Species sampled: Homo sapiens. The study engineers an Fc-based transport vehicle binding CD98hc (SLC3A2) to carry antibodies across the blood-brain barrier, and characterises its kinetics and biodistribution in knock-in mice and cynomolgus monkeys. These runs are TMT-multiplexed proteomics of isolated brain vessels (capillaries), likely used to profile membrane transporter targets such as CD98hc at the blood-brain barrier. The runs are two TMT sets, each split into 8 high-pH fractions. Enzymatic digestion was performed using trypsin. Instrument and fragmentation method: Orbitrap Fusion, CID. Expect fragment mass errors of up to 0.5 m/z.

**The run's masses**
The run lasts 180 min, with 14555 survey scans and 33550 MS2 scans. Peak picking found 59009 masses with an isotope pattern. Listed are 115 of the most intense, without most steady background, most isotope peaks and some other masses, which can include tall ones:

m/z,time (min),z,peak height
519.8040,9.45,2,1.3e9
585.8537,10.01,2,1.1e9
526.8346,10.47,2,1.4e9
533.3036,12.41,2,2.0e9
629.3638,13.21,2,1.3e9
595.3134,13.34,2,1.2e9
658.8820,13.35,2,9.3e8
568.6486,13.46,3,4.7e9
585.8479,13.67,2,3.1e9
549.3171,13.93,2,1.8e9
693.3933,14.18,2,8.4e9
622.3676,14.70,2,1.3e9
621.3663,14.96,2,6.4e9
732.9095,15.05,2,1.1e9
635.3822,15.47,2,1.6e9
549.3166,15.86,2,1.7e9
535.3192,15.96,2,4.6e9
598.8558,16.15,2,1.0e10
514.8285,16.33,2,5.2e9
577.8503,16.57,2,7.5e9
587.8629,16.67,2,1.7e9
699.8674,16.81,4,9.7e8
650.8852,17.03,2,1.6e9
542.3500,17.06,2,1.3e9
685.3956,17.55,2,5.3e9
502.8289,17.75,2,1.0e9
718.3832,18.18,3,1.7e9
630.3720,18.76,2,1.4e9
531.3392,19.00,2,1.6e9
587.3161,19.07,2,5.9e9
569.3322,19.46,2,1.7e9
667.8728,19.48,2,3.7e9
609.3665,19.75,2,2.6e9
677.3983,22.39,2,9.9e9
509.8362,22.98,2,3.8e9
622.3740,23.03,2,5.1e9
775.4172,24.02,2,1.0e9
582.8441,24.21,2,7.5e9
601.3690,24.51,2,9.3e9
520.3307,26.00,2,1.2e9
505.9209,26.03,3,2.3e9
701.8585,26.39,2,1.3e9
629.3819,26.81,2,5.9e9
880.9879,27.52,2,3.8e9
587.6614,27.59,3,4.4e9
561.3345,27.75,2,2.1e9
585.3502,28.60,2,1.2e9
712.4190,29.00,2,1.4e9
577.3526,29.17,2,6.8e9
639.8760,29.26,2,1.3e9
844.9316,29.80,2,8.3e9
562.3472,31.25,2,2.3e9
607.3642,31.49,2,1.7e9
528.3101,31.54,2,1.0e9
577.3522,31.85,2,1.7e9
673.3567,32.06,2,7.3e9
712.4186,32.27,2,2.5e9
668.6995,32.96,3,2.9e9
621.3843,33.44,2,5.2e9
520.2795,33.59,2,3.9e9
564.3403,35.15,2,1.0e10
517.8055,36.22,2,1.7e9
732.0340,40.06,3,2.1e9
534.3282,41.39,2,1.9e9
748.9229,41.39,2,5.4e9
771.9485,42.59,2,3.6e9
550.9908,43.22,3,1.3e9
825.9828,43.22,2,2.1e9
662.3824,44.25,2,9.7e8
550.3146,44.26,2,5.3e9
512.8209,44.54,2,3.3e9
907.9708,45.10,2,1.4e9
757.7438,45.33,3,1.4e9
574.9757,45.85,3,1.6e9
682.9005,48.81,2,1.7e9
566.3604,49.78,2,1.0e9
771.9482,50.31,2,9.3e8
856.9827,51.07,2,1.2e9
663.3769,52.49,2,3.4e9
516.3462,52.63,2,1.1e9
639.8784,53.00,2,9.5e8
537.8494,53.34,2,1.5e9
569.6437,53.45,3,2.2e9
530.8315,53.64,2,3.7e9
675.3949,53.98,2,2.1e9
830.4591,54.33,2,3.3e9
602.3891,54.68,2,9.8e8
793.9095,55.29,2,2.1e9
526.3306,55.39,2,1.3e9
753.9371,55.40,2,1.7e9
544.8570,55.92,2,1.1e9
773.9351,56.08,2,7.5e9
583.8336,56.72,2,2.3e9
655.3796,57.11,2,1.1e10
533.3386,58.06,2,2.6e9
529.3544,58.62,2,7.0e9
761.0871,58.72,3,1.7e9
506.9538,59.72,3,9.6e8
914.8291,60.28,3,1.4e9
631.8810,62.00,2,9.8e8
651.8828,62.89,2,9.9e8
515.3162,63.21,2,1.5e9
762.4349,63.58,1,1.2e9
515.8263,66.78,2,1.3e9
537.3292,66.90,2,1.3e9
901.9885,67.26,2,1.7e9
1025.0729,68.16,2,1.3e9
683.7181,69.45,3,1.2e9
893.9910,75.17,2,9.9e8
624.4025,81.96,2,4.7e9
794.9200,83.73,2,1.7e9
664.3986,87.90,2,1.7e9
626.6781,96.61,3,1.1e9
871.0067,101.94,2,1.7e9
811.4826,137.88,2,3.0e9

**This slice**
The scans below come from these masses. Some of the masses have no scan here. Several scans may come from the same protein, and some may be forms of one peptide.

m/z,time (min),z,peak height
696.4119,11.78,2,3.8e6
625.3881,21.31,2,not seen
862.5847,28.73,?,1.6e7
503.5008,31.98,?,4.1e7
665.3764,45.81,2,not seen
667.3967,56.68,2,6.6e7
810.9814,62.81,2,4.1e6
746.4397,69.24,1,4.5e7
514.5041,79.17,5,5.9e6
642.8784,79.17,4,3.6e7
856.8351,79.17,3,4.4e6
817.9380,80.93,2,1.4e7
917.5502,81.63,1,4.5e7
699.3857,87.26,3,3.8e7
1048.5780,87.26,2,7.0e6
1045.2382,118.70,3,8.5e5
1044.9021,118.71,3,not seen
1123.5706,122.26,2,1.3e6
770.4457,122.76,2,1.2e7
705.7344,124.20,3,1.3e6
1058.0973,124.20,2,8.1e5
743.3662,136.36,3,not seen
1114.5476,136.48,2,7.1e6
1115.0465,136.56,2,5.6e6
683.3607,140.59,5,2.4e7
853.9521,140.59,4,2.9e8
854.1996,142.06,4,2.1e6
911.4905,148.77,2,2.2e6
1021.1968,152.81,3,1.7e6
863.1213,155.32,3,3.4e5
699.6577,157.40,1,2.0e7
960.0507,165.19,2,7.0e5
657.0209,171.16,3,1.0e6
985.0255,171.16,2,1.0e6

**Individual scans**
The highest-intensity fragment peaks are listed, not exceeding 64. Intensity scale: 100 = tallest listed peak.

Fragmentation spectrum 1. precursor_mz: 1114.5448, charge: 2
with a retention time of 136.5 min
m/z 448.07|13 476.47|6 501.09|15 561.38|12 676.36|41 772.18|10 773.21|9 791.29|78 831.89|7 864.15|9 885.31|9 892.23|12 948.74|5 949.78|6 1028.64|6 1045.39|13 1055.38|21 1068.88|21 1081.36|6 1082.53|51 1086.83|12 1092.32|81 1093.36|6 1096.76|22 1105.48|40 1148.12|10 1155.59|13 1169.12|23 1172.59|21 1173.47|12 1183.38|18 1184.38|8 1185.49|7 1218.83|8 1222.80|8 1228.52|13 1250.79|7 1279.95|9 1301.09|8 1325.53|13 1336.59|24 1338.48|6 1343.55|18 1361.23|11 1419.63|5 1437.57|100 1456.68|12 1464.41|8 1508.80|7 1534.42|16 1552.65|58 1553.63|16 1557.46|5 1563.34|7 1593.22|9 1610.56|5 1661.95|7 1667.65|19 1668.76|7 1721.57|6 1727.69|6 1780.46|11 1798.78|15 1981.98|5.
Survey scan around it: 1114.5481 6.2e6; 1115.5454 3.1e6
What each peak is:
y_5	501.09
y_8	772.18
y_9	885.31
y_10	1045.39
y_11	1173.47
y_12	1336.59
y_13	1437.57
y_14	1552.65
y_15	1667.65
b_2	448.07
b_3	561.38
b_4	676.36
b_5	791.29
b_6	892.23
b_7	1055.38
b_8	1183.38
b_9	1343.55
b_10	1456.68
b_11	1557.46
b_13	1727.69
b_14	1798.78
y_13-H2O	1419.63
b_9-H2O	1325.53
b_12-H2O	1610.56
a_8 or y_11-H2O	1155.59
precursor-H2O++	1105.48
b_8 isotope	1184.38
y_14 isotope	1553.63
y_15 isotope	1668.76
Peptide call: (+229.16)-SMIDDTYQC(+57.02)LTAVAGTPR
Confidence: 99%
Other contenders: nothing close
Source protein: Neurochondrin (NCDN, Q9UBB6)

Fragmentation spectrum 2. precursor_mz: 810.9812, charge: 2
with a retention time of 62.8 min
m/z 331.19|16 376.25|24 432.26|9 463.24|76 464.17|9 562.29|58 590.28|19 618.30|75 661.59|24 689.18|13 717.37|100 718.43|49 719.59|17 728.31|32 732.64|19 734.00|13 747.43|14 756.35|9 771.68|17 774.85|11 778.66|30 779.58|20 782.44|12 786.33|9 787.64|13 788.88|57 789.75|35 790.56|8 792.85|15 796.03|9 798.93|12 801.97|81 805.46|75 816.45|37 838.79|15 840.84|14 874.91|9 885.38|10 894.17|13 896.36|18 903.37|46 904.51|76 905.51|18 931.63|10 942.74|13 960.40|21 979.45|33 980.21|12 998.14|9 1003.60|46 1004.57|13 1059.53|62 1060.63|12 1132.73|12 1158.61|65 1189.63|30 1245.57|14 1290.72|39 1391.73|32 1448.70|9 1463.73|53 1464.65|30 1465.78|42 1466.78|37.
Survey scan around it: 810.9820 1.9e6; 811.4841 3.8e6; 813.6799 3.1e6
What each peak is:
y_1	376.25
y_2	463.24
y_3	562.29
y_5	718.43
y_6	805.46
y_7	904.51
y_8	1003.60
y_9	1132.73
y_10	1189.63
y_11	1290.72
b_1	331.19
b_2	432.26
b_4	618.30
b_5	717.37
b_6	816.45
b_7	903.37
b_8	960.40
b_9	1059.53
b_10	1158.61
b_11	1245.57
b_7-H2O	885.38
a_4	590.28
precursor-H2O++	801.97
y_2 isotope	464.17
y_5 isotope	719.59
y_7 isotope	905.51
y_8 isotope	1004.57
b_9 isotope	1060.63
Peptide call: (+229.16)-TTGEVVSGVVSK(+229.16)
Confidence: 99%
Other contenders: nothing close
Source protein: Cytoskeleton-associated protein 5 (CKAP5, Q14008)

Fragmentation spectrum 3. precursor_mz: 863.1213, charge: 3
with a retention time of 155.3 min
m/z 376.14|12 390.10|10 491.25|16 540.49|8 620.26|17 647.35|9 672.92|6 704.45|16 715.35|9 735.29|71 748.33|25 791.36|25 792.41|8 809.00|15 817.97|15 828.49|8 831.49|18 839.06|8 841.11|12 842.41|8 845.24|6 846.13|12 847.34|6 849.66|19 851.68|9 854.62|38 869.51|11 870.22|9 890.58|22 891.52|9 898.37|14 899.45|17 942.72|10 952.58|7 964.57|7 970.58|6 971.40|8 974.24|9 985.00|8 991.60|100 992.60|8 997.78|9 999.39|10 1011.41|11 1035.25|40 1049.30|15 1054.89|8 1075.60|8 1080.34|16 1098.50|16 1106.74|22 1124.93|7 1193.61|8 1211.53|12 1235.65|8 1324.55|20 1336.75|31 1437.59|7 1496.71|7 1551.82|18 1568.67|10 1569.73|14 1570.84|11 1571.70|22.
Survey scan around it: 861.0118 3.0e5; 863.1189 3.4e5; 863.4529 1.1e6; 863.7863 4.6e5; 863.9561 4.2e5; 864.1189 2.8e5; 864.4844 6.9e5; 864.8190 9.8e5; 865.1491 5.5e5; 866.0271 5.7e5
What each peak is:
y_1	376.14
y_2	491.25
y_4	647.35
y_5	704.45
y_6	791.36
y_7	890.58
y_12++	672.92
y_19++	1054.89
b_17++	849.66
b_18++	899.45
b_19++	942.72
b_20++	971.40
b_21++	999.39
b_22++	1049.30
b_23++	1106.74
y_14-H2O	1496.71
y_17-H2O++	952.58
y_6 isotope	792.41
y_7 isotope	891.52
Peptide call: GHTLAGEEFMGLGLGNLVSGGVDK(+229.16)
Confidence: 90%
Other contenders: nothing close
Source protein: Brefeldin A-inhibited guanine nucleotide-exchange protein 2 (ARFGEF2, Q9Y6D5)

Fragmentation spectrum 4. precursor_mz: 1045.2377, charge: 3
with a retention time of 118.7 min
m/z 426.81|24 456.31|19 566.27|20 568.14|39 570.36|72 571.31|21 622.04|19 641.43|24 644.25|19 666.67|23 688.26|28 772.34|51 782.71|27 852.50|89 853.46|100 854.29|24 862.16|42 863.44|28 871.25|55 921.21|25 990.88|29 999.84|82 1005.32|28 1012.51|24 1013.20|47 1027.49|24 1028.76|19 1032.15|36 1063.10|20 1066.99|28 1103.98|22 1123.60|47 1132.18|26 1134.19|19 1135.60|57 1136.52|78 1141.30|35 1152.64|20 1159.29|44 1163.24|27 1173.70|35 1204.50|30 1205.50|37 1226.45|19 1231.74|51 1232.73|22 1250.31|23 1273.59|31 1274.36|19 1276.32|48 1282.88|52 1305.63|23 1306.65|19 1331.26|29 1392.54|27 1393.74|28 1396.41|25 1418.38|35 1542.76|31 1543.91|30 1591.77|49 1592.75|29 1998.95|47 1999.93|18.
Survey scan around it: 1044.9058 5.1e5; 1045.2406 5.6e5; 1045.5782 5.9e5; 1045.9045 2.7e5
What each peak is:
y_3	570.36
y_6	852.50
y_6++	426.81
y_9	1135.60
y_13++	772.34
y_15++	871.25
b_10	1204.50
b_11	1305.63
b_12	1392.54
b_18	1998.95
b_18++	999.84
b_21++	1141.30
b_24++	1282.88
b_25++	1331.26
y_2-NH3	456.31
b_18-H2O++	990.88
b_24-H2O++	1273.59
y_3 isotope	571.31
b_11 isotope	1306.65
b_12 isotope	1393.74
b_18 isotope	1999.93
Peptide call: (+229.16)-YDIPATAATATSPTPN(+0.98)PVPSVPANPPK(+229.16)
Confidence: 45%
Other contenders: (+229.16)-YDIPATAATATSPTPNPVPSVPANPPK(+229.16) picked at isotope +1 (25%)
Source protein: Host cell factor 1 (HCFC1, P51610), if the peptide is right

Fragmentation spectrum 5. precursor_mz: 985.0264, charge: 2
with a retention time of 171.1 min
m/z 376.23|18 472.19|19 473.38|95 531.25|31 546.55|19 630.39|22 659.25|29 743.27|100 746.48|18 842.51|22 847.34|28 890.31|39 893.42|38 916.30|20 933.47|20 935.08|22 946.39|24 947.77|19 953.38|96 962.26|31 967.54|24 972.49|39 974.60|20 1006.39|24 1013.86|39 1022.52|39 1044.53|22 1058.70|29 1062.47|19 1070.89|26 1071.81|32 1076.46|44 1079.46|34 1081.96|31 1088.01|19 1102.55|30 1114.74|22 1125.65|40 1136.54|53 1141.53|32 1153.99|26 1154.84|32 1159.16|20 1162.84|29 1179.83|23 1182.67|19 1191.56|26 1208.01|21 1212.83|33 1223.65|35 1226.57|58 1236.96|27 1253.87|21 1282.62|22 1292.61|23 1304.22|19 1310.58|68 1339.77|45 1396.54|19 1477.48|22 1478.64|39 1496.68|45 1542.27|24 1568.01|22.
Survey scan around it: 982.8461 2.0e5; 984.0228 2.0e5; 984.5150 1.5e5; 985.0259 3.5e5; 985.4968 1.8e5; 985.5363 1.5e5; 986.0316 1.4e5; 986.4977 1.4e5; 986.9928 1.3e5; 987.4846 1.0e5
What each peak is:
y_1	376.23
y_2	473.38
y_3	659.25
y_4	746.48
y_5	893.42
y_6	1022.52
y_7	1079.46
y_8	1226.57
y_9	1339.77
y_11	1568.01
b_3	531.25
b_4	630.39
b_5	743.27
b_6	890.31
b_8	1076.46
b_9	1223.65
b_10	1310.58
b_11	1496.68
y_7-NH3	1062.47
b_10-H2O	1292.61
b_11-H2O	1478.64
a_10	1282.62
Peptide call: (+229.16)-GDEVIFGEFSWPK(+229.16)
Confidence: 99%
Other contenders: nothing close
Source protein: Parafibromin (CDC73, Q6P1J9)

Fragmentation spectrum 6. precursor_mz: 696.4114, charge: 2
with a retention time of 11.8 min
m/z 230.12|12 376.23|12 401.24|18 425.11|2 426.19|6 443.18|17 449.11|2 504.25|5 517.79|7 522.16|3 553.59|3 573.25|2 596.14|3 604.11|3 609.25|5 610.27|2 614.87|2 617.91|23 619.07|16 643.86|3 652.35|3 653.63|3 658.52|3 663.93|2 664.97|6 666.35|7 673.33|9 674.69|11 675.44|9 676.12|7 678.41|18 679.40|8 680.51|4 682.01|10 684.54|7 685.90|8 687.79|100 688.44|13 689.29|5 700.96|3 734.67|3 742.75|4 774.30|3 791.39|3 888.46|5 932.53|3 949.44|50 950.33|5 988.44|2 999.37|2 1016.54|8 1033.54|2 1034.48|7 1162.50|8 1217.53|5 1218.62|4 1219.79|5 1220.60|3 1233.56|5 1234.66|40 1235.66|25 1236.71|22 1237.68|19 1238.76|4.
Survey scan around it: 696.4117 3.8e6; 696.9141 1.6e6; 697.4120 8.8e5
What each peak is:
y_1	376.23
y_2	504.25
y_6	949.44
b_2	443.18
b_5	774.30
b_6	888.46
b_7	1016.54
y_6-NH3	932.53
b_2-H2O	425.11
b_2-NH3	426.19
b_7-NH3	999.37
a_4	675.44
a_7	988.44
precursor-H2O++	687.79
y_6 isotope	950.33
Peptide call: (+229.16)-GRPYANQK(+229.16)
Confidence: 99%
Other contenders: nothing close
Source protein: Brefeldin A-inhibited guanine nucleotide-exchange protein 2 (ARFGEF2, Q9Y6D5)

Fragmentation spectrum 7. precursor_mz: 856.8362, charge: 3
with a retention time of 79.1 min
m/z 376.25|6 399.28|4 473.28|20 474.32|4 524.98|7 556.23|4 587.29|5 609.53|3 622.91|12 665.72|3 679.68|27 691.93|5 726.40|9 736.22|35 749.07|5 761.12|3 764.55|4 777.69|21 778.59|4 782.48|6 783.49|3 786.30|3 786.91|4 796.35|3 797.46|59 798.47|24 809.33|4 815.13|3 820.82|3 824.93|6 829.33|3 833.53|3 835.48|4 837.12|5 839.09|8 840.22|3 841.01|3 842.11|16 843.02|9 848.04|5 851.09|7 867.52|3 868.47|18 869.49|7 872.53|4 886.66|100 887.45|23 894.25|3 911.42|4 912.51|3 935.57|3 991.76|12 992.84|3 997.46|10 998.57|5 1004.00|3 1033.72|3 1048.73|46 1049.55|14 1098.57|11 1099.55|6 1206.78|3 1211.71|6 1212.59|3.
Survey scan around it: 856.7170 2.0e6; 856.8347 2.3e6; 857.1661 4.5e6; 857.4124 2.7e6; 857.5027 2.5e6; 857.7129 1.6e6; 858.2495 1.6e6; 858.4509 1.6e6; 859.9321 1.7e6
What each peak is:
y_1	376.25
y_2	473.28
y_3	587.29
y_5	797.46
y_6	868.47
y_7	997.46
y_8	1098.57
y_9	1211.71
b_3	556.23
b_5	782.48
b_6	911.42
b_9++	622.91
b_10++	679.68
b_11++	736.22
b_14++	886.66
b_16++	991.76
b_17++	1048.73
b_12-H2O++	777.69
b_13-H2O++	842.11
y_2 isotope	474.32
b_5 isotope	783.49
y_5 isotope	798.47
y_6 isotope	869.49
y_7 isotope	998.57
y_8 isotope	1099.55
y_9 isotope	1212.59
Peptide call: (+229.16)-RVAPEEHPVLLTEAPLNPK(+229.16)
Confidence: 99%
Other contenders: nothing close
Source protein: Actin, cytoplasmic 2 (ACTG1, P63261) (or a close relative)

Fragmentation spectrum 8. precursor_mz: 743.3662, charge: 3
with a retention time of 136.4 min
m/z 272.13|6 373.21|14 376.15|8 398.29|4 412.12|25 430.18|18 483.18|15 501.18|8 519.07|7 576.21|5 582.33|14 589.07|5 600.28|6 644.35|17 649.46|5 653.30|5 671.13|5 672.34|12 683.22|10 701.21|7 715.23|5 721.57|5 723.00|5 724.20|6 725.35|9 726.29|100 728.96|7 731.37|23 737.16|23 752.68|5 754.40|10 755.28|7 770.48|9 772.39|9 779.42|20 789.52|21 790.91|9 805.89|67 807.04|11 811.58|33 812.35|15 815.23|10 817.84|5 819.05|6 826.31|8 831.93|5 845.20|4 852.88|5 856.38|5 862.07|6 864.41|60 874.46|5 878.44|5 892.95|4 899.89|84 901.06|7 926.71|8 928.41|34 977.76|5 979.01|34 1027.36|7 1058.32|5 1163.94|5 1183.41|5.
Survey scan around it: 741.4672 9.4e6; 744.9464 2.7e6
The same neutral mass as scan 1, in a different charge state and at about the same time. Recurring here: scan 1's b_8, y_5 and y_8.
What each peak is:
y_2	272.13
y_3	373.21
y_4	430.18
y_5	501.18
y_6	600.28
y_8	772.39
b_8	1183.41
b_9++	672.34
b_10++	728.96
b_11++	779.42
b_12++	815.23
b_13++	864.41
b_14++	899.89
b_15++	928.41
b_16++	979.01
y_4-H2O	412.12
y_5-H2O	483.18
y_6-H2O	582.33
y_7-H2O	653.30
y_8-H2O	754.40
b_6-H2O	874.46
b_11-H2O++	770.48
b_12-H2O++	805.89
Peptide call: (+229.16)-SMIDDTYQC(+57.02)LTAVAGTPR
Confidence: 99%
Other contenders: nothing close
Source protein: Neurochondrin (NCDN, Q9UBB6)

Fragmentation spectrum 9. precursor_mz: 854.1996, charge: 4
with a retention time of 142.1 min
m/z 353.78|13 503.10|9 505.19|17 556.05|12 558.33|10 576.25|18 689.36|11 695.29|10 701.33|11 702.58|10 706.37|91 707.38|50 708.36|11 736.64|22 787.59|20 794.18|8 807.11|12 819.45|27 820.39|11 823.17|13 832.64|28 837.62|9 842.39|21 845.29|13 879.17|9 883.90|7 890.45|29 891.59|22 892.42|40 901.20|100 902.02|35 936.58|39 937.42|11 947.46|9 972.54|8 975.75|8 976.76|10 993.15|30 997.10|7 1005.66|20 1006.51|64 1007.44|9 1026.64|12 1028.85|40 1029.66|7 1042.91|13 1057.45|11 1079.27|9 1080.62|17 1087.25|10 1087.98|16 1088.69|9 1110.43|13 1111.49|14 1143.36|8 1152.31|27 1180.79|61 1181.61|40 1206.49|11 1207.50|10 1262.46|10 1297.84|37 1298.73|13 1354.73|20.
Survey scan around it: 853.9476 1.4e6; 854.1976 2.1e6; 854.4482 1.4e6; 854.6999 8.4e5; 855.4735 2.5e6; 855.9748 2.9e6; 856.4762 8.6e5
What each peak is:
y_6	706.37
y_6++	353.78
y_7	819.45
y_8	890.45
y_10	1110.43
y_10++	556.05
y_14++	807.11
y_20+++	736.64
y_22+++	794.18
b_5	701.33
b_7	947.46
b_10	1206.49
b_16++	901.20
b_18++	1006.51
b_19++	1087.98
b_20++	1152.31
b_21++	1180.79
b_22++	1262.46
b_23++	1297.84
y_6-NH3	689.36
b_15-H2O++	842.39
b_18-H2O++	997.10
y_17++ or y_27+++	975.75
y_6 isotope	707.38
y_7 isotope	820.39
b_10 isotope	1207.50
Peptide call: (+229.16)-TTGIVMDSGDGVTHTVPIYEGYALPHAILR picked at isotope +1
Confidence: 70%
Other contenders: nothing close
Source protein: Actin, cytoplasmic 2 (ACTG1, P63261) (or a close relative), if the peptide is right

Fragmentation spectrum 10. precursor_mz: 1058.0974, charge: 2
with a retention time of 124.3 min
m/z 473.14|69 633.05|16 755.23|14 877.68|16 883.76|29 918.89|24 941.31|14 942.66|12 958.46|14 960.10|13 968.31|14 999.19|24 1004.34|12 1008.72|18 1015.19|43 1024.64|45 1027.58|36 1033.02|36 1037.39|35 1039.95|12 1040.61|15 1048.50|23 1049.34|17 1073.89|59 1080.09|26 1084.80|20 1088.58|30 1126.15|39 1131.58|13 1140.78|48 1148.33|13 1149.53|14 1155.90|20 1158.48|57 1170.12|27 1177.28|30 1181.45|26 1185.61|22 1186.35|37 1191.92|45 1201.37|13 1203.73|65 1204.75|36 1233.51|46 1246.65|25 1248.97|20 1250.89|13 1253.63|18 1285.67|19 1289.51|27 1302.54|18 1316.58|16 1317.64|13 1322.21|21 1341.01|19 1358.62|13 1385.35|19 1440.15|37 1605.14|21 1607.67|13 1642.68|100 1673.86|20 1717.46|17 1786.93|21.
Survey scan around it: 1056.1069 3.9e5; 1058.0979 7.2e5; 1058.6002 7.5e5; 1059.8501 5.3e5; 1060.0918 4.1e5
What each peak is:
y_2	473.14
y_8	1088.58
y_9	1203.73
y_10	1316.58
y_14	1673.86
y_15	1786.93
b_8	1027.58
b_9	1140.78
b_14	1642.68
y_7-NH3	958.46
y_9-H2O	1185.61
y_9 isotope	1204.75
y_10 isotope	1317.64
Peptide call: (+229.16)-VLAGQTLDINMAGEPK(+229.16)
Confidence: 99%
Other contenders: nothing close
Source protein: RNA-binding protein Raly (RALY, Q9UKM9)

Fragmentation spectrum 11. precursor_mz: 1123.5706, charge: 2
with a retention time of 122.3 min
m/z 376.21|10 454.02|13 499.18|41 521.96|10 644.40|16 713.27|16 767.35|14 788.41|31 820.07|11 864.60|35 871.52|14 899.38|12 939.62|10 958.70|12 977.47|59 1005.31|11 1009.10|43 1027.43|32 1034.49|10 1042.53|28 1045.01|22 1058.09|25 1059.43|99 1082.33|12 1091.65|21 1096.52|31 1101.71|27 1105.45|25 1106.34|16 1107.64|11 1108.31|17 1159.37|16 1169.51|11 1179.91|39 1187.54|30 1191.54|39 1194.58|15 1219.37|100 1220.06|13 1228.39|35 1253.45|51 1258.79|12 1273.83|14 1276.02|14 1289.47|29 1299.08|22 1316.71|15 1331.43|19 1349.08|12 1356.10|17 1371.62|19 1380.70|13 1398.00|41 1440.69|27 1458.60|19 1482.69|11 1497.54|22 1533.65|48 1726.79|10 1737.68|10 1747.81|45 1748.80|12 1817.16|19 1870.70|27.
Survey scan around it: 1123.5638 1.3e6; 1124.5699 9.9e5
What each peak is:
y_1	376.21
y_4	788.41
y_7	1059.43
y_8	1219.37
y_10	1533.65
y_10++	767.35
y_12	1747.81
b_3	499.18
b_5	713.27
b_6	899.38
b_7	1027.43
b_8	1187.54
b_10	1371.62
b_11	1458.60
b_14	1870.70
y_7-NH3	1042.53
b_8-H2O	1169.51
b_11-H2O	1440.69
y_12 isotope	1748.80
Peptide call: (+229.16)-GPDTLWQC(+57.02)PSSPWEK(+229.16)
Confidence: 99%
Other contenders: nothing close
Source protein: Scavenger receptor cysteine-rich type 1 protein M130 (CD163, Q86VB7)

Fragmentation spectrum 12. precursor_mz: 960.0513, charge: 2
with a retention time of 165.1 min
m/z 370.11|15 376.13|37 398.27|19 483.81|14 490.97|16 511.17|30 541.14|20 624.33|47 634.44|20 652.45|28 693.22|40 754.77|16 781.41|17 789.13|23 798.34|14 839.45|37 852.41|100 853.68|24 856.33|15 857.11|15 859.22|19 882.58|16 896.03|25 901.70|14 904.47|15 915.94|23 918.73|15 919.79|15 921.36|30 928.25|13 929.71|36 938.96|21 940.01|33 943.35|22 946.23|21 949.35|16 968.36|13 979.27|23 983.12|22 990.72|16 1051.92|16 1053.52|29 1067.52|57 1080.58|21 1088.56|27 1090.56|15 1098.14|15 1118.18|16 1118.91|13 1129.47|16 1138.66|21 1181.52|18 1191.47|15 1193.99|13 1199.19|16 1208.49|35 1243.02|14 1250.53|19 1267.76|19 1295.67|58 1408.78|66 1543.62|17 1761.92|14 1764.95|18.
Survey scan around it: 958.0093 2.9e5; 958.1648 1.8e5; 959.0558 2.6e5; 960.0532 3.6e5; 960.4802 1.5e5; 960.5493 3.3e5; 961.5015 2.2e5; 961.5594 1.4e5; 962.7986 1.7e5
What each peak is:
y_1	376.13
y_3	652.45
y_4	781.41
y_5	852.41
y_7	1080.58
y_8	1208.49
y_9	1295.67
y_10	1408.78
b_2	398.27
b_3	511.17
b_4	624.33
b_6	839.45
b_8	1067.52
b_9	1138.66
b_10	1267.76
b_12	1543.62
y_6-H2O	949.35
y_8-NH3	1191.47
b_5-H2O	693.22
b_10-NH3	1250.53
a_2	370.11
Peptide call: (+229.16)-PALLSQIDAEFEK(+229.16)
Confidence: 99%
Other contenders: nothing close
Source protein: Cytoskeleton-associated protein 5 (CKAP5, Q14008)

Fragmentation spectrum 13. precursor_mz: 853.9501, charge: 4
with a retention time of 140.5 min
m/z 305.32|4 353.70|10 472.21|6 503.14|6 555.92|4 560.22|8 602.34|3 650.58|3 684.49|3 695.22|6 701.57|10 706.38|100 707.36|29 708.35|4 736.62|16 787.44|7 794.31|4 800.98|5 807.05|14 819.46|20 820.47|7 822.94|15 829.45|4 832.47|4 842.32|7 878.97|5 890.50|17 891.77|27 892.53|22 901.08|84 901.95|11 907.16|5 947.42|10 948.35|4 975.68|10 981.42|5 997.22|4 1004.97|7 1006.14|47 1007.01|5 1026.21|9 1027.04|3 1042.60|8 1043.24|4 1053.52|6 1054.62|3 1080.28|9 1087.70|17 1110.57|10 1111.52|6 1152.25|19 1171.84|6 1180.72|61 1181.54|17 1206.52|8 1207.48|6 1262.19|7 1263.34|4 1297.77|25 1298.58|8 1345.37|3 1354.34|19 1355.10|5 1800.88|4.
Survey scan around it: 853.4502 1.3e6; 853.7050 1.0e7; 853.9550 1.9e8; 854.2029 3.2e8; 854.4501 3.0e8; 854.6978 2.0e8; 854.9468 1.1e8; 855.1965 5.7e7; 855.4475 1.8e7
What each peak is:
y_4	472.21
y_5++	305.32
y_6	706.38
y_6++	353.70
y_7	819.46
y_8	890.50
y_9	1053.52
y_10	1110.57
y_10++	555.92
y_14++	807.05
y_16++	907.16
y_17++	975.68
y_18++	1026.21
y_20+++	736.62
y_23+++	822.94
b_4	602.34
b_6	832.47
b_7	947.42
b_10	1206.52
b_14++	800.98
b_16	1800.88
b_16++	901.08
b_18++	1006.14
b_19++	1087.70
b_20++	1152.25
b_21++	1180.72
b_22++	1262.19
b_23++	1297.77
b_24++	1354.34
b_28+++	1042.60
b_29+++	1080.28
b_15-H2O++	842.32
b_16-H2O++	891.77
y_6 isotope	707.36
y_7 isotope	820.47
b_7 isotope	948.35
y_9 isotope	1054.62
y_10 isotope	1111.52
b_10 isotope	1207.48
Peptide call: (+229.16)-TTGIVMDSGDGVTHTVPIYEGYALPHAILR
Confidence: 99%
Other contenders: nothing close
Source protein: Actin, cytoplasmic 2 (ACTG1, P63261) (or a close relative)

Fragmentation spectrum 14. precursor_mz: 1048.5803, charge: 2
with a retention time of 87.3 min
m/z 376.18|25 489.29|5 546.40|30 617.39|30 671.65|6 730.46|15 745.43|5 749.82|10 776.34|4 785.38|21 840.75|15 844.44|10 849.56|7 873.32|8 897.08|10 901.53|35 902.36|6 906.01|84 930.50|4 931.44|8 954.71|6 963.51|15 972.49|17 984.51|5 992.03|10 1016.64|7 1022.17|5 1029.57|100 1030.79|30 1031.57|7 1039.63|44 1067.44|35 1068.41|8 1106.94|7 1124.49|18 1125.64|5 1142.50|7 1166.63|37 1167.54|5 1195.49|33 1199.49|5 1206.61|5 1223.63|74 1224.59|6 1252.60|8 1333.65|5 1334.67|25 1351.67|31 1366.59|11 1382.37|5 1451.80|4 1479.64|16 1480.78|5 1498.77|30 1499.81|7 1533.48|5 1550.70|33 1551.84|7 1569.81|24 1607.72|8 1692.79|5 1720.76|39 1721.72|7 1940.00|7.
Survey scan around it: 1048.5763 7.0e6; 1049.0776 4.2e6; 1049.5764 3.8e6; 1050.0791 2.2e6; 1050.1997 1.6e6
What each peak is:
y_1	376.18
y_2	489.29
y_3	546.40
y_4	617.39
y_5	730.46
y_6	844.44
y_7	901.53
y_8	972.49
y_9	1029.57
y_10	1166.63
y_11	1223.63
y_12	1351.67
y_13	1498.77
y_13++	749.82
y_14	1569.81
y_14++	785.38
y_15++	849.56
y_16++	906.01
y_17++	963.51
y_18++	992.03
b_7	745.43
b_8	873.32
b_9	930.50
b_10	1067.44
b_11	1124.49
b_12	1195.49
b_13	1252.60
b_14	1366.59
b_15	1479.64
b_16	1550.70
b_17	1607.72
b_18	1720.76
y_11-NH3	1206.61
y_12-H2O	1333.65
y_12-NH3	1334.67
a_18	1692.79
precursor-H2O++	1039.63
b_10 isotope	1068.41
b_11 isotope	1125.64
y_13 isotope	1499.81
b_18 isotope	1721.72
Peptide call: IGDLQAFQGHGAGNLAGLK(+229.16)
Confidence: 99%
Other contenders: nothing close
Source protein: Amino acid transporter heavy chain SLC3A2 (SLC3A2, P08195)

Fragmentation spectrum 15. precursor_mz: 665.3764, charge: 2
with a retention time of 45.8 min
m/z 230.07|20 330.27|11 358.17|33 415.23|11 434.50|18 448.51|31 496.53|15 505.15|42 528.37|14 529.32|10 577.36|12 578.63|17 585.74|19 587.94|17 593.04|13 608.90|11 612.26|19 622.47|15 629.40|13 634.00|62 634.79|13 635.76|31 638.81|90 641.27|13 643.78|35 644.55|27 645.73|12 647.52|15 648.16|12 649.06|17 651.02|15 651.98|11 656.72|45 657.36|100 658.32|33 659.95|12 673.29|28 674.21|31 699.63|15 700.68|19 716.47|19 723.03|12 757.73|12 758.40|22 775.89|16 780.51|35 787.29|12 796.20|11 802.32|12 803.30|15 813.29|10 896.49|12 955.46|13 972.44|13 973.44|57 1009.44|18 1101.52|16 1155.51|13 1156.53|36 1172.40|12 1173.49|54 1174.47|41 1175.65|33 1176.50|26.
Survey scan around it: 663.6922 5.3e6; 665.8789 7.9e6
What each peak is:
y_5	673.29
y_6	802.32
y_8	972.44
b_1	358.17
b_2	415.23
b_3	528.37
b_4	657.36
b_5	758.40
b_8	1155.51
y_8-NH3	955.46
a_1	330.27
precursor-H2O++	656.72
b_4 isotope	658.32
Peptide call: (+229.16)-QGIETHLFR
Confidence: 99%
Other contenders: nothing close
Source protein: Beta-1-syntrophin (SNTB1, Q13884)

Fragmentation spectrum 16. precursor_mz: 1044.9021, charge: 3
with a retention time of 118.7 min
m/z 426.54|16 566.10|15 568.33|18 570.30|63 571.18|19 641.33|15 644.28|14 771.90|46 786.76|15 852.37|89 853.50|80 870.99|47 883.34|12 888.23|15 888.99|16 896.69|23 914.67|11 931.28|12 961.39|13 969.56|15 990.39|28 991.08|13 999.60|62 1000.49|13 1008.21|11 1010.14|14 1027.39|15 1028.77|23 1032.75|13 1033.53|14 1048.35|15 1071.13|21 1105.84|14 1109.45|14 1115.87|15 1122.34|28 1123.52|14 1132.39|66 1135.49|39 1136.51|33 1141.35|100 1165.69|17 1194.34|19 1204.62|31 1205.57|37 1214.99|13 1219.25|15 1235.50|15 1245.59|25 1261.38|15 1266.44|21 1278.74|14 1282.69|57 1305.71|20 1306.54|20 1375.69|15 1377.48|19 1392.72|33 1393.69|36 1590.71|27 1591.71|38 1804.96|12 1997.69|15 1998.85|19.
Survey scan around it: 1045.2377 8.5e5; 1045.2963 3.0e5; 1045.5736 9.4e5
What each peak is:
y_3	570.30
y_6	852.37
y_9	1135.49
y_9++	568.33
y_13++	771.90
y_15++	870.99
y_16++	914.67
y_21++	1122.34
b_7	961.39
b_10	1204.62
b_11	1305.71
b_12	1392.72
b_14	1590.71
b_18++	999.60
b_19++	1048.35
b_21++	1141.35
b_14-H2O++	786.76
b_18-H2O++	990.39
b_21-H2O++	1132.39
y_3 isotope	571.18
y_9 isotope	1136.51
b_11 isotope	1306.54
b_12 isotope	1393.69
Peptide call: (+229.16)-YDIPATAATATSPTPNPVPSVPANPPK(+229.16)
Confidence: 90%
Other contenders: nothing close
Source protein: Host cell factor 1 (HCFC1, P51610)

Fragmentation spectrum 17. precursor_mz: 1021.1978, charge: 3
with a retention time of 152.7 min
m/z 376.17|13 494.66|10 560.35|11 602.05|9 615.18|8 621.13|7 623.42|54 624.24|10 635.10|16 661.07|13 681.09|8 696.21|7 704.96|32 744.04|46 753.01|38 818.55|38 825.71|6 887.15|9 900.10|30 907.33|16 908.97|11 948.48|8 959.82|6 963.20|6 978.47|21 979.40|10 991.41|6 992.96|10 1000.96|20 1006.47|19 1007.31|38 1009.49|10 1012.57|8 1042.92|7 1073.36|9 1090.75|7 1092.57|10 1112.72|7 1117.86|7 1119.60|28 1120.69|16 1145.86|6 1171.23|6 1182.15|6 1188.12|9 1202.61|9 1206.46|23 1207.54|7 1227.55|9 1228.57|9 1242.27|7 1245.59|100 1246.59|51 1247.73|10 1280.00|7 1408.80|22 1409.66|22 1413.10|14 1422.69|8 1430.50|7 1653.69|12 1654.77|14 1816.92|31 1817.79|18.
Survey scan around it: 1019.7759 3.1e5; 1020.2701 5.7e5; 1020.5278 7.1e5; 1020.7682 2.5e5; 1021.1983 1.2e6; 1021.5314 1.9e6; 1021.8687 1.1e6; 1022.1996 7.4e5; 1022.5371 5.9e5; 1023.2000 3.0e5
What each peak is:
y_1	376.17
y_3	635.10
y_6	978.47
y_9	1245.59
y_9++	623.42
y_10	1408.80
y_10++	704.96
y_14++	900.10
b_3	621.13
b_7	1006.47
b_8	1119.60
b_8++	560.35
b_9	1206.46
b_11++	661.07
b_14	1653.69
b_15	1816.92
b_15++	908.97
b_18++	1042.92
b_22++	1280.00
y_9-H2O	1227.55
y_9-NH3	1228.57
b_14-H2O++	818.55
b_16-H2O++	948.48
b_13-H2O++ or y_19+++	753.01
y_5 or b_6	907.33
y_6 isotope	979.40
b_8 isotope	1120.69
b_9 isotope	1207.54
y_9 isotope	1246.59
y_10 isotope	1409.66
b_14 isotope	1654.77
b_15 isotope	1817.79
Peptide call: (+229.16)-DLYANTVLSGGTTMYPGIADR(+0.98)MQK(+229.16)
Confidence: 85%
Other contenders: nothing close
Source protein: Actin, cytoplasmic 2 (ACTG1, P63261) (or a close relative)

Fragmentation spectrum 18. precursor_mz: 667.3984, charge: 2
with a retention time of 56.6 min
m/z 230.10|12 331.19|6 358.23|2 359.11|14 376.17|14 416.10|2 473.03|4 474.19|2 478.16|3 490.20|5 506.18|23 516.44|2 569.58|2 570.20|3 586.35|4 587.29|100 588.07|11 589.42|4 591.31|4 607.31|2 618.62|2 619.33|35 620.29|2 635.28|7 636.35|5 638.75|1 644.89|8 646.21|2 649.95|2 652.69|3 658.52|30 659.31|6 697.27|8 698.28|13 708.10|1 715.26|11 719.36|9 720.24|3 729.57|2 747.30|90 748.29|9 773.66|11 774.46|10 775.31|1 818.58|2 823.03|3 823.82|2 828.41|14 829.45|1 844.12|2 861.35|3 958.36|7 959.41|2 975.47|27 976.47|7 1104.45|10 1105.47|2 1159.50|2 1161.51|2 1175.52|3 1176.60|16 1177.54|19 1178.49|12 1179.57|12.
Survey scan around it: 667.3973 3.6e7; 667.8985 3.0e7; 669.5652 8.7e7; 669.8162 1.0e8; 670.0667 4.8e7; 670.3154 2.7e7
What each peak is:
y_1	376.17
y_2	490.20
y_3	587.29
y_4	715.26
y_5	828.41
y_6	975.47
b_1	359.11
b_2	506.18
b_3	619.33
b_4	747.30
b_6	958.36
y_3-NH3	570.20
y_4-NH3	698.28
a_1	331.19
a_2	478.16
a_3	591.31
a_4	719.36
precursor-H2O++	658.52
b_3 isotope	620.29
b_4 isotope	748.29
y_5 isotope	829.45
b_6 isotope	959.41
y_6 isotope	976.47
Peptide call: (+229.16)-EFLQPNK(+229.16)
Confidence: 99%
Other contenders: nothing close
Source protein: 2'-5'-oligoadenylate synthase 2 (OAS2, P29728)

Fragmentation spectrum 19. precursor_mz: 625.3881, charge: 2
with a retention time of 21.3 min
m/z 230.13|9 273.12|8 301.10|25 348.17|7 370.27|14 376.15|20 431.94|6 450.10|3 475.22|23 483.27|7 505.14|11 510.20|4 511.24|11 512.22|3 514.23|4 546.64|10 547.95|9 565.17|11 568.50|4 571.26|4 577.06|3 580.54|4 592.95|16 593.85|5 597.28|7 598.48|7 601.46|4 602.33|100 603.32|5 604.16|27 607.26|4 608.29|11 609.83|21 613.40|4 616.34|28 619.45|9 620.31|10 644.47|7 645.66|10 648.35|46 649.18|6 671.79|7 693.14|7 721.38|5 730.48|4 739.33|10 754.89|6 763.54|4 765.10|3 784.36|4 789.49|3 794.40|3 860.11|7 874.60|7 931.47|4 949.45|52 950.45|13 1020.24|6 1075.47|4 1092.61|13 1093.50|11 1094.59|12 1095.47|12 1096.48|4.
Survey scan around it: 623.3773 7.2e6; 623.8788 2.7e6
What each peak is:
y_1	376.15
y_2	505.14
y_3	602.33
y_4	739.33
y_6	949.45
y_6++	475.22
b_1	301.10
b_3	511.24
b_4	648.35
y_4-H2O	721.38
y_6-H2O	931.47
a_1	273.12
a_3	483.27
a_4	620.31
a_2 or y_4++	370.27
precursor-H2O++	616.34
b_3 isotope	512.22
y_3 isotope	603.32
b_4 isotope	649.18
y_6 isotope	950.45
Peptide call: (+229.16)-APLHPEK(+229.16)
Confidence: 98%
Other contenders: nothing close
Source protein: Mitochondrial disaggregase (CLPB, Q9H078)

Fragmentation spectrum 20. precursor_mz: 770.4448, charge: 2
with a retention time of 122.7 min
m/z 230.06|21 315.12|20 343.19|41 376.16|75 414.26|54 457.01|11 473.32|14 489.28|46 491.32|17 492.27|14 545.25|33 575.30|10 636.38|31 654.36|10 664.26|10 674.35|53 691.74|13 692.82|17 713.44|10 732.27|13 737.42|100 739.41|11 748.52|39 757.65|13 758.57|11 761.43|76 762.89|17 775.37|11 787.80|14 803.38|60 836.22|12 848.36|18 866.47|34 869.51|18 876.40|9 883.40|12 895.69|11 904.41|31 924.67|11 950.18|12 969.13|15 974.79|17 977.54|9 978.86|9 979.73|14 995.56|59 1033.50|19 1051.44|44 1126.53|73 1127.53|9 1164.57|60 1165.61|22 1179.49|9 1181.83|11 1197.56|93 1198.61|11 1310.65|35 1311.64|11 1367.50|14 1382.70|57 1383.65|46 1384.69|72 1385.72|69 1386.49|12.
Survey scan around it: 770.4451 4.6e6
What each peak is:
y_1	376.16
y_2	489.28
y_3	636.38
y_4	737.42
y_5	866.47
y_6	995.56
y_7	1126.53
y_8	1197.56
b_1	343.19
b_2	414.26
b_3	545.25
b_4	674.35
b_5	803.38
b_6	904.41
b_7	1051.44
b_8	1164.57
y_6-H2O	977.54
b_7-H2O	1033.50
a_1	315.12
a_5	775.37
a_6	876.40
precursor-H2O++	761.43
y_7 isotope	1127.53
b_8 isotope	1165.61
y_8 isotope	1198.61
Peptide call: (+229.16)-LAMEETFLK(+229.16)
Confidence: 99%
Other contenders: nothing close
Source protein: Atlastin-1 (ATL1, Q8WXF7)

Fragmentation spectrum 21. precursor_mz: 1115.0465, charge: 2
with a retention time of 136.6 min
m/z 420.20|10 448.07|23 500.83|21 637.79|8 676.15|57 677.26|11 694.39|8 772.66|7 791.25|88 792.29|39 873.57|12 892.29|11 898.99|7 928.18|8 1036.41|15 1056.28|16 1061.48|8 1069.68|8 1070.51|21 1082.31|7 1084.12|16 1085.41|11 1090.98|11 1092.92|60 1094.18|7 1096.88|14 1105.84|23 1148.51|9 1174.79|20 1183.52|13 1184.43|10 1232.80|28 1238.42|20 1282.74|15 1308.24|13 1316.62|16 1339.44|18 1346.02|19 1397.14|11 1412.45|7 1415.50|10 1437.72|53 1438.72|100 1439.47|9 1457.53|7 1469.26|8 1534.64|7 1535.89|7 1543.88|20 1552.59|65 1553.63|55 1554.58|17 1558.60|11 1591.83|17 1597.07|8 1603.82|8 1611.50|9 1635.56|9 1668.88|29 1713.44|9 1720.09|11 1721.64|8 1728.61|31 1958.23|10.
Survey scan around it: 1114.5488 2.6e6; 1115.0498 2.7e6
Against scan 1, this peptide measures about 1.00 Da heavier. Shared peaks include scan 1's b_2, b_4, b_5 and b_6.
What each peak is:
y_13	1438.72
y_14	1553.63
y_15	1668.88
b_2	448.07
b_4	676.15
b_5	791.25
b_6	892.29
b_10	1457.53
b_11	1558.60
b_13	1728.61
b_12-H2O	1611.50
a_2	420.20
precursor-H2O++	1105.84
b_4 isotope	677.26
b_5 isotope	792.29
y_14 isotope	1554.58
Peptide call: (+229.16)-SMIDDTYQ(+0.98)C(+57.02)LTAVAGTPR
Confidence: 80%
Other contenders: nothing close
Source protein: Neurochondrin (NCDN, Q9UBB6), if the peptide is right

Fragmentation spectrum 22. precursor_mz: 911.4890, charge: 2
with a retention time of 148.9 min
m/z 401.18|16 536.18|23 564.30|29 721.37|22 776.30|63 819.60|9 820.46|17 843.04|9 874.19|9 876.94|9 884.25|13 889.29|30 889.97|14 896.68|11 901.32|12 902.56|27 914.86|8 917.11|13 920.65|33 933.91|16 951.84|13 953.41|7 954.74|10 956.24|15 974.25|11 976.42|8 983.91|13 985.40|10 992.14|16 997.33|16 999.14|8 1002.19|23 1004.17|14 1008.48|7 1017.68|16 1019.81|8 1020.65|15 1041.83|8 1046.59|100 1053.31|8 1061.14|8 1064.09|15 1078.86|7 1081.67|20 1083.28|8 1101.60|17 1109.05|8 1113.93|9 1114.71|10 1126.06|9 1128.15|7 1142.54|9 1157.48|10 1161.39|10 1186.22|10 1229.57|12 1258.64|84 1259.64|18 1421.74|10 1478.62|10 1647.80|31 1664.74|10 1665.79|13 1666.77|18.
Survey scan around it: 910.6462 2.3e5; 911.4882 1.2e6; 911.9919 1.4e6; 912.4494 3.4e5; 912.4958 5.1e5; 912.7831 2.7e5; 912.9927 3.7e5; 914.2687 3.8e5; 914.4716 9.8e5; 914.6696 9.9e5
What each peak is:
y_7	721.37
y_8	820.46
y_10	1046.59
y_12	1258.64
y_13	1421.74
y_14	1478.62
b_2	401.18
b_3	564.30
b_5	776.30
b_6	889.29
b_8	1101.60
b_10	1229.57
b_14	1647.80
b_7-NH3	985.40
a_3	536.18
precursor-H2O++	902.56
y_12 isotope	1259.64
Peptide call: (+229.16)-NGYPDLIVGAFGVDR
Confidence: 99%
Other contenders: nothing close
Source protein: Integrin alpha-V (ITGAV, P06756)

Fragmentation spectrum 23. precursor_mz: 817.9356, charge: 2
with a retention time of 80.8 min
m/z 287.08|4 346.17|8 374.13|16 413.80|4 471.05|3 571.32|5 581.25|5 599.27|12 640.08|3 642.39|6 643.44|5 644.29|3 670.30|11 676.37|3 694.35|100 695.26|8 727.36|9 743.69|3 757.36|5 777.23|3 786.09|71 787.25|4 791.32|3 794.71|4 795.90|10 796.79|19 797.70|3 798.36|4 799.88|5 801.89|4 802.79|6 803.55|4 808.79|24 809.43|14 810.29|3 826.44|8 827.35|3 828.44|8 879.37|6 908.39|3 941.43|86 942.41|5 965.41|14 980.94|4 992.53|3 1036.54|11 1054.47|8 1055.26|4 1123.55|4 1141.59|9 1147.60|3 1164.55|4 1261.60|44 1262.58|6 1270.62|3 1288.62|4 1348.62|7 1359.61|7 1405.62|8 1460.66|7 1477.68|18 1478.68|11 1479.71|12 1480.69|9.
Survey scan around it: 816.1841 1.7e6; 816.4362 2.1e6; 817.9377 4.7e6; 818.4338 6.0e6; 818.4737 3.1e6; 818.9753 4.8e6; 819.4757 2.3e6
What each peak is:
y_6	694.35
y_8	908.39
y_9	965.41
y_10	1036.54
y_11	1164.55
y_12	1261.60
y_13	1348.62
b_1	287.08
b_2	374.13
b_4	599.27
b_5	670.30
b_6	727.36
b_7	826.44
b_8	941.43
b_9	1054.47
b_10	1141.59
b_11	1288.62
b_12	1359.61
b_13	1460.66
y_6-H2O	676.37
y_7-H2O	791.32
y_11-NH3	1147.60
b_10-H2O	1123.55
b_11-H2O	1270.62
a_2	346.17
a_4	571.32
a_5	642.39
precursor-H2O++	808.79
y_6 isotope	695.26
b_7 isotope	827.35
b_8 isotope	942.41
y_12 isotope	1262.58
Peptide call: (+229.16)-GSPQAGVDLSFATR
Confidence: 99%
Other contenders: nothing close
Source protein: Beta-1-syntrophin (SNTB1, Q13884)

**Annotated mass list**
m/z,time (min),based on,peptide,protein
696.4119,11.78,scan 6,(+229.16)-GRPYANQK(+229.16),ARFGEF2
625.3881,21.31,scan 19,(+229.16)-APLHPEK(+229.16),CLPB
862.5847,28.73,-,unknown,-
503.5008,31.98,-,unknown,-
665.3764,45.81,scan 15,(+229.16)-QGIETHLFR,SNTB1
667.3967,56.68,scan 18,(+229.16)-EFLQPNK(+229.16),OAS2
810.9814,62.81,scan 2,(+229.16)-TTGEVVSGVVSK(+229.16),CKAP5
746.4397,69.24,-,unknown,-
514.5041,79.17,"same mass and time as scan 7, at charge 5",(+229.16)-RVAPEEHPVLLTEAPLNPK(+229.16),ACTG1 (or a close relative)
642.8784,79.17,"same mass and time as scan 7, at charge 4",(+229.16)-RVAPEEHPVLLTEAPLNPK(+229.16),ACTG1 (or a close relative)
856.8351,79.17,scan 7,(+229.16)-RVAPEEHPVLLTEAPLNPK(+229.16),ACTG1 (or a close relative)
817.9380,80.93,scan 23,(+229.16)-GSPQAGVDLSFATR,SNTB1
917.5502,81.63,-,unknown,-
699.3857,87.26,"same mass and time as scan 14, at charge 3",IGDLQAFQGHGAGNLAGLK(+229.16),SLC3A2
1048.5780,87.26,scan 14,IGDLQAFQGHGAGNLAGLK(+229.16),SLC3A2
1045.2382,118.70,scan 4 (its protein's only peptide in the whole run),(+229.16)-YDIPATAATATSPTPN(+0.98)PVPSVPANPPK(+229.16) (only a guess),"HCFC1, if the peptide is right (rests on one peptide)"
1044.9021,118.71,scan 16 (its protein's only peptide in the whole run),(+229.16)-YDIPATAATATSPTPNPVPSVPANPPK(+229.16),HCFC1 (rests on one peptide)
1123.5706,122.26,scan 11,(+229.16)-GPDTLWQC(+57.02)PSSPWEK(+229.16),CD163
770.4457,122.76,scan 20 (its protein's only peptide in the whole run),(+229.16)-LAMEETFLK(+229.16),ATL1 (rests on one peptide)
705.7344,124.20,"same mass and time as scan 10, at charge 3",(+229.16)-VLAGQTLDINMAGEPK(+229.16),RALY
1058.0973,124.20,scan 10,(+229.16)-VLAGQTLDINMAGEPK(+229.16),RALY
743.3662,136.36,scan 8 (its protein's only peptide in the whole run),(+229.16)-SMIDDTYQC(+57.02)LTAVAGTPR,NCDN (rests on one peptide)
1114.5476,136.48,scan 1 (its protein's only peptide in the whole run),(+229.16)-SMIDDTYQC(+57.02)LTAVAGTPR,NCDN (rests on one peptide)
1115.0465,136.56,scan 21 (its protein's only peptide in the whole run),(+229.16)-SMIDDTYQ(+0.98)C(+57.02)LTAVAGTPR (uncertain),"NCDN, if the peptide is right (rests on one peptide)"
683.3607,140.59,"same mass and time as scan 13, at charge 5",(+229.16)-TTGIVMDSGDGVTHTVPIYEGYALPHAILR,ACTG1 (or a close relative)
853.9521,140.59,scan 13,(+229.16)-TTGIVMDSGDGVTHTVPIYEGYALPHAILR,ACTG1 (or a close relative)
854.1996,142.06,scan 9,(+229.16)-TTGIVMDSGDGVTHTVPIYEGYALPHAILR picked at isotope +1 (uncertain),"ACTG1 (or a close relative), if the peptide is right"
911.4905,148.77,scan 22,(+229.16)-NGYPDLIVGAFGVDR,ITGAV
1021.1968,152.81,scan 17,(+229.16)-DLYANTVLSGGTTMYPGIADR(+0.98)MQK(+229.16),ACTG1 (or a close relative)
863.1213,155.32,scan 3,GHTLAGEEFMGLGLGNLVSGGVDK(+229.16),ARFGEF2
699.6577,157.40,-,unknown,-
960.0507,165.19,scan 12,(+229.16)-PALLSQIDAEFEK(+229.16),CKAP5
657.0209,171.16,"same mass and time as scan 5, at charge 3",(+229.16)-GDEVIFGEFSWPK(+229.16),CDC73
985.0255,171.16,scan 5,(+229.16)-GDEVIFGEFSWPK(+229.16),CDC73

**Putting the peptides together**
- Scans 2 and 12: 2 peptides of Cytoskeleton-associated protein 5 (CKAP5, Q14008). These scans cover residues 85-96 and 799-811 of its 2032 residues.
- Scans 3 and 6: 2 peptides of Brefeldin A-inhibited guanine nucleotide-exchange protein 2 (ARFGEF2, Q9Y6D5). These scans cover residues 1027-1050 and 1537-1544 of its 1785 residues.
- Scans 7, 13 and 17: 3 peptides of Actin, cytoplasmic 2 (ACTG1, P63261). These scans cover residues 95-113, 148-177 and 292-315 of its 375 residues. Each could also come from a close relative. Scan 9 may belong here too.
- Scans 15 and 23: 2 peptides of Beta-1-syntrophin (SNTB1, Q13884). These scans cover residues 388-401 and 406-414 of its 538 residues.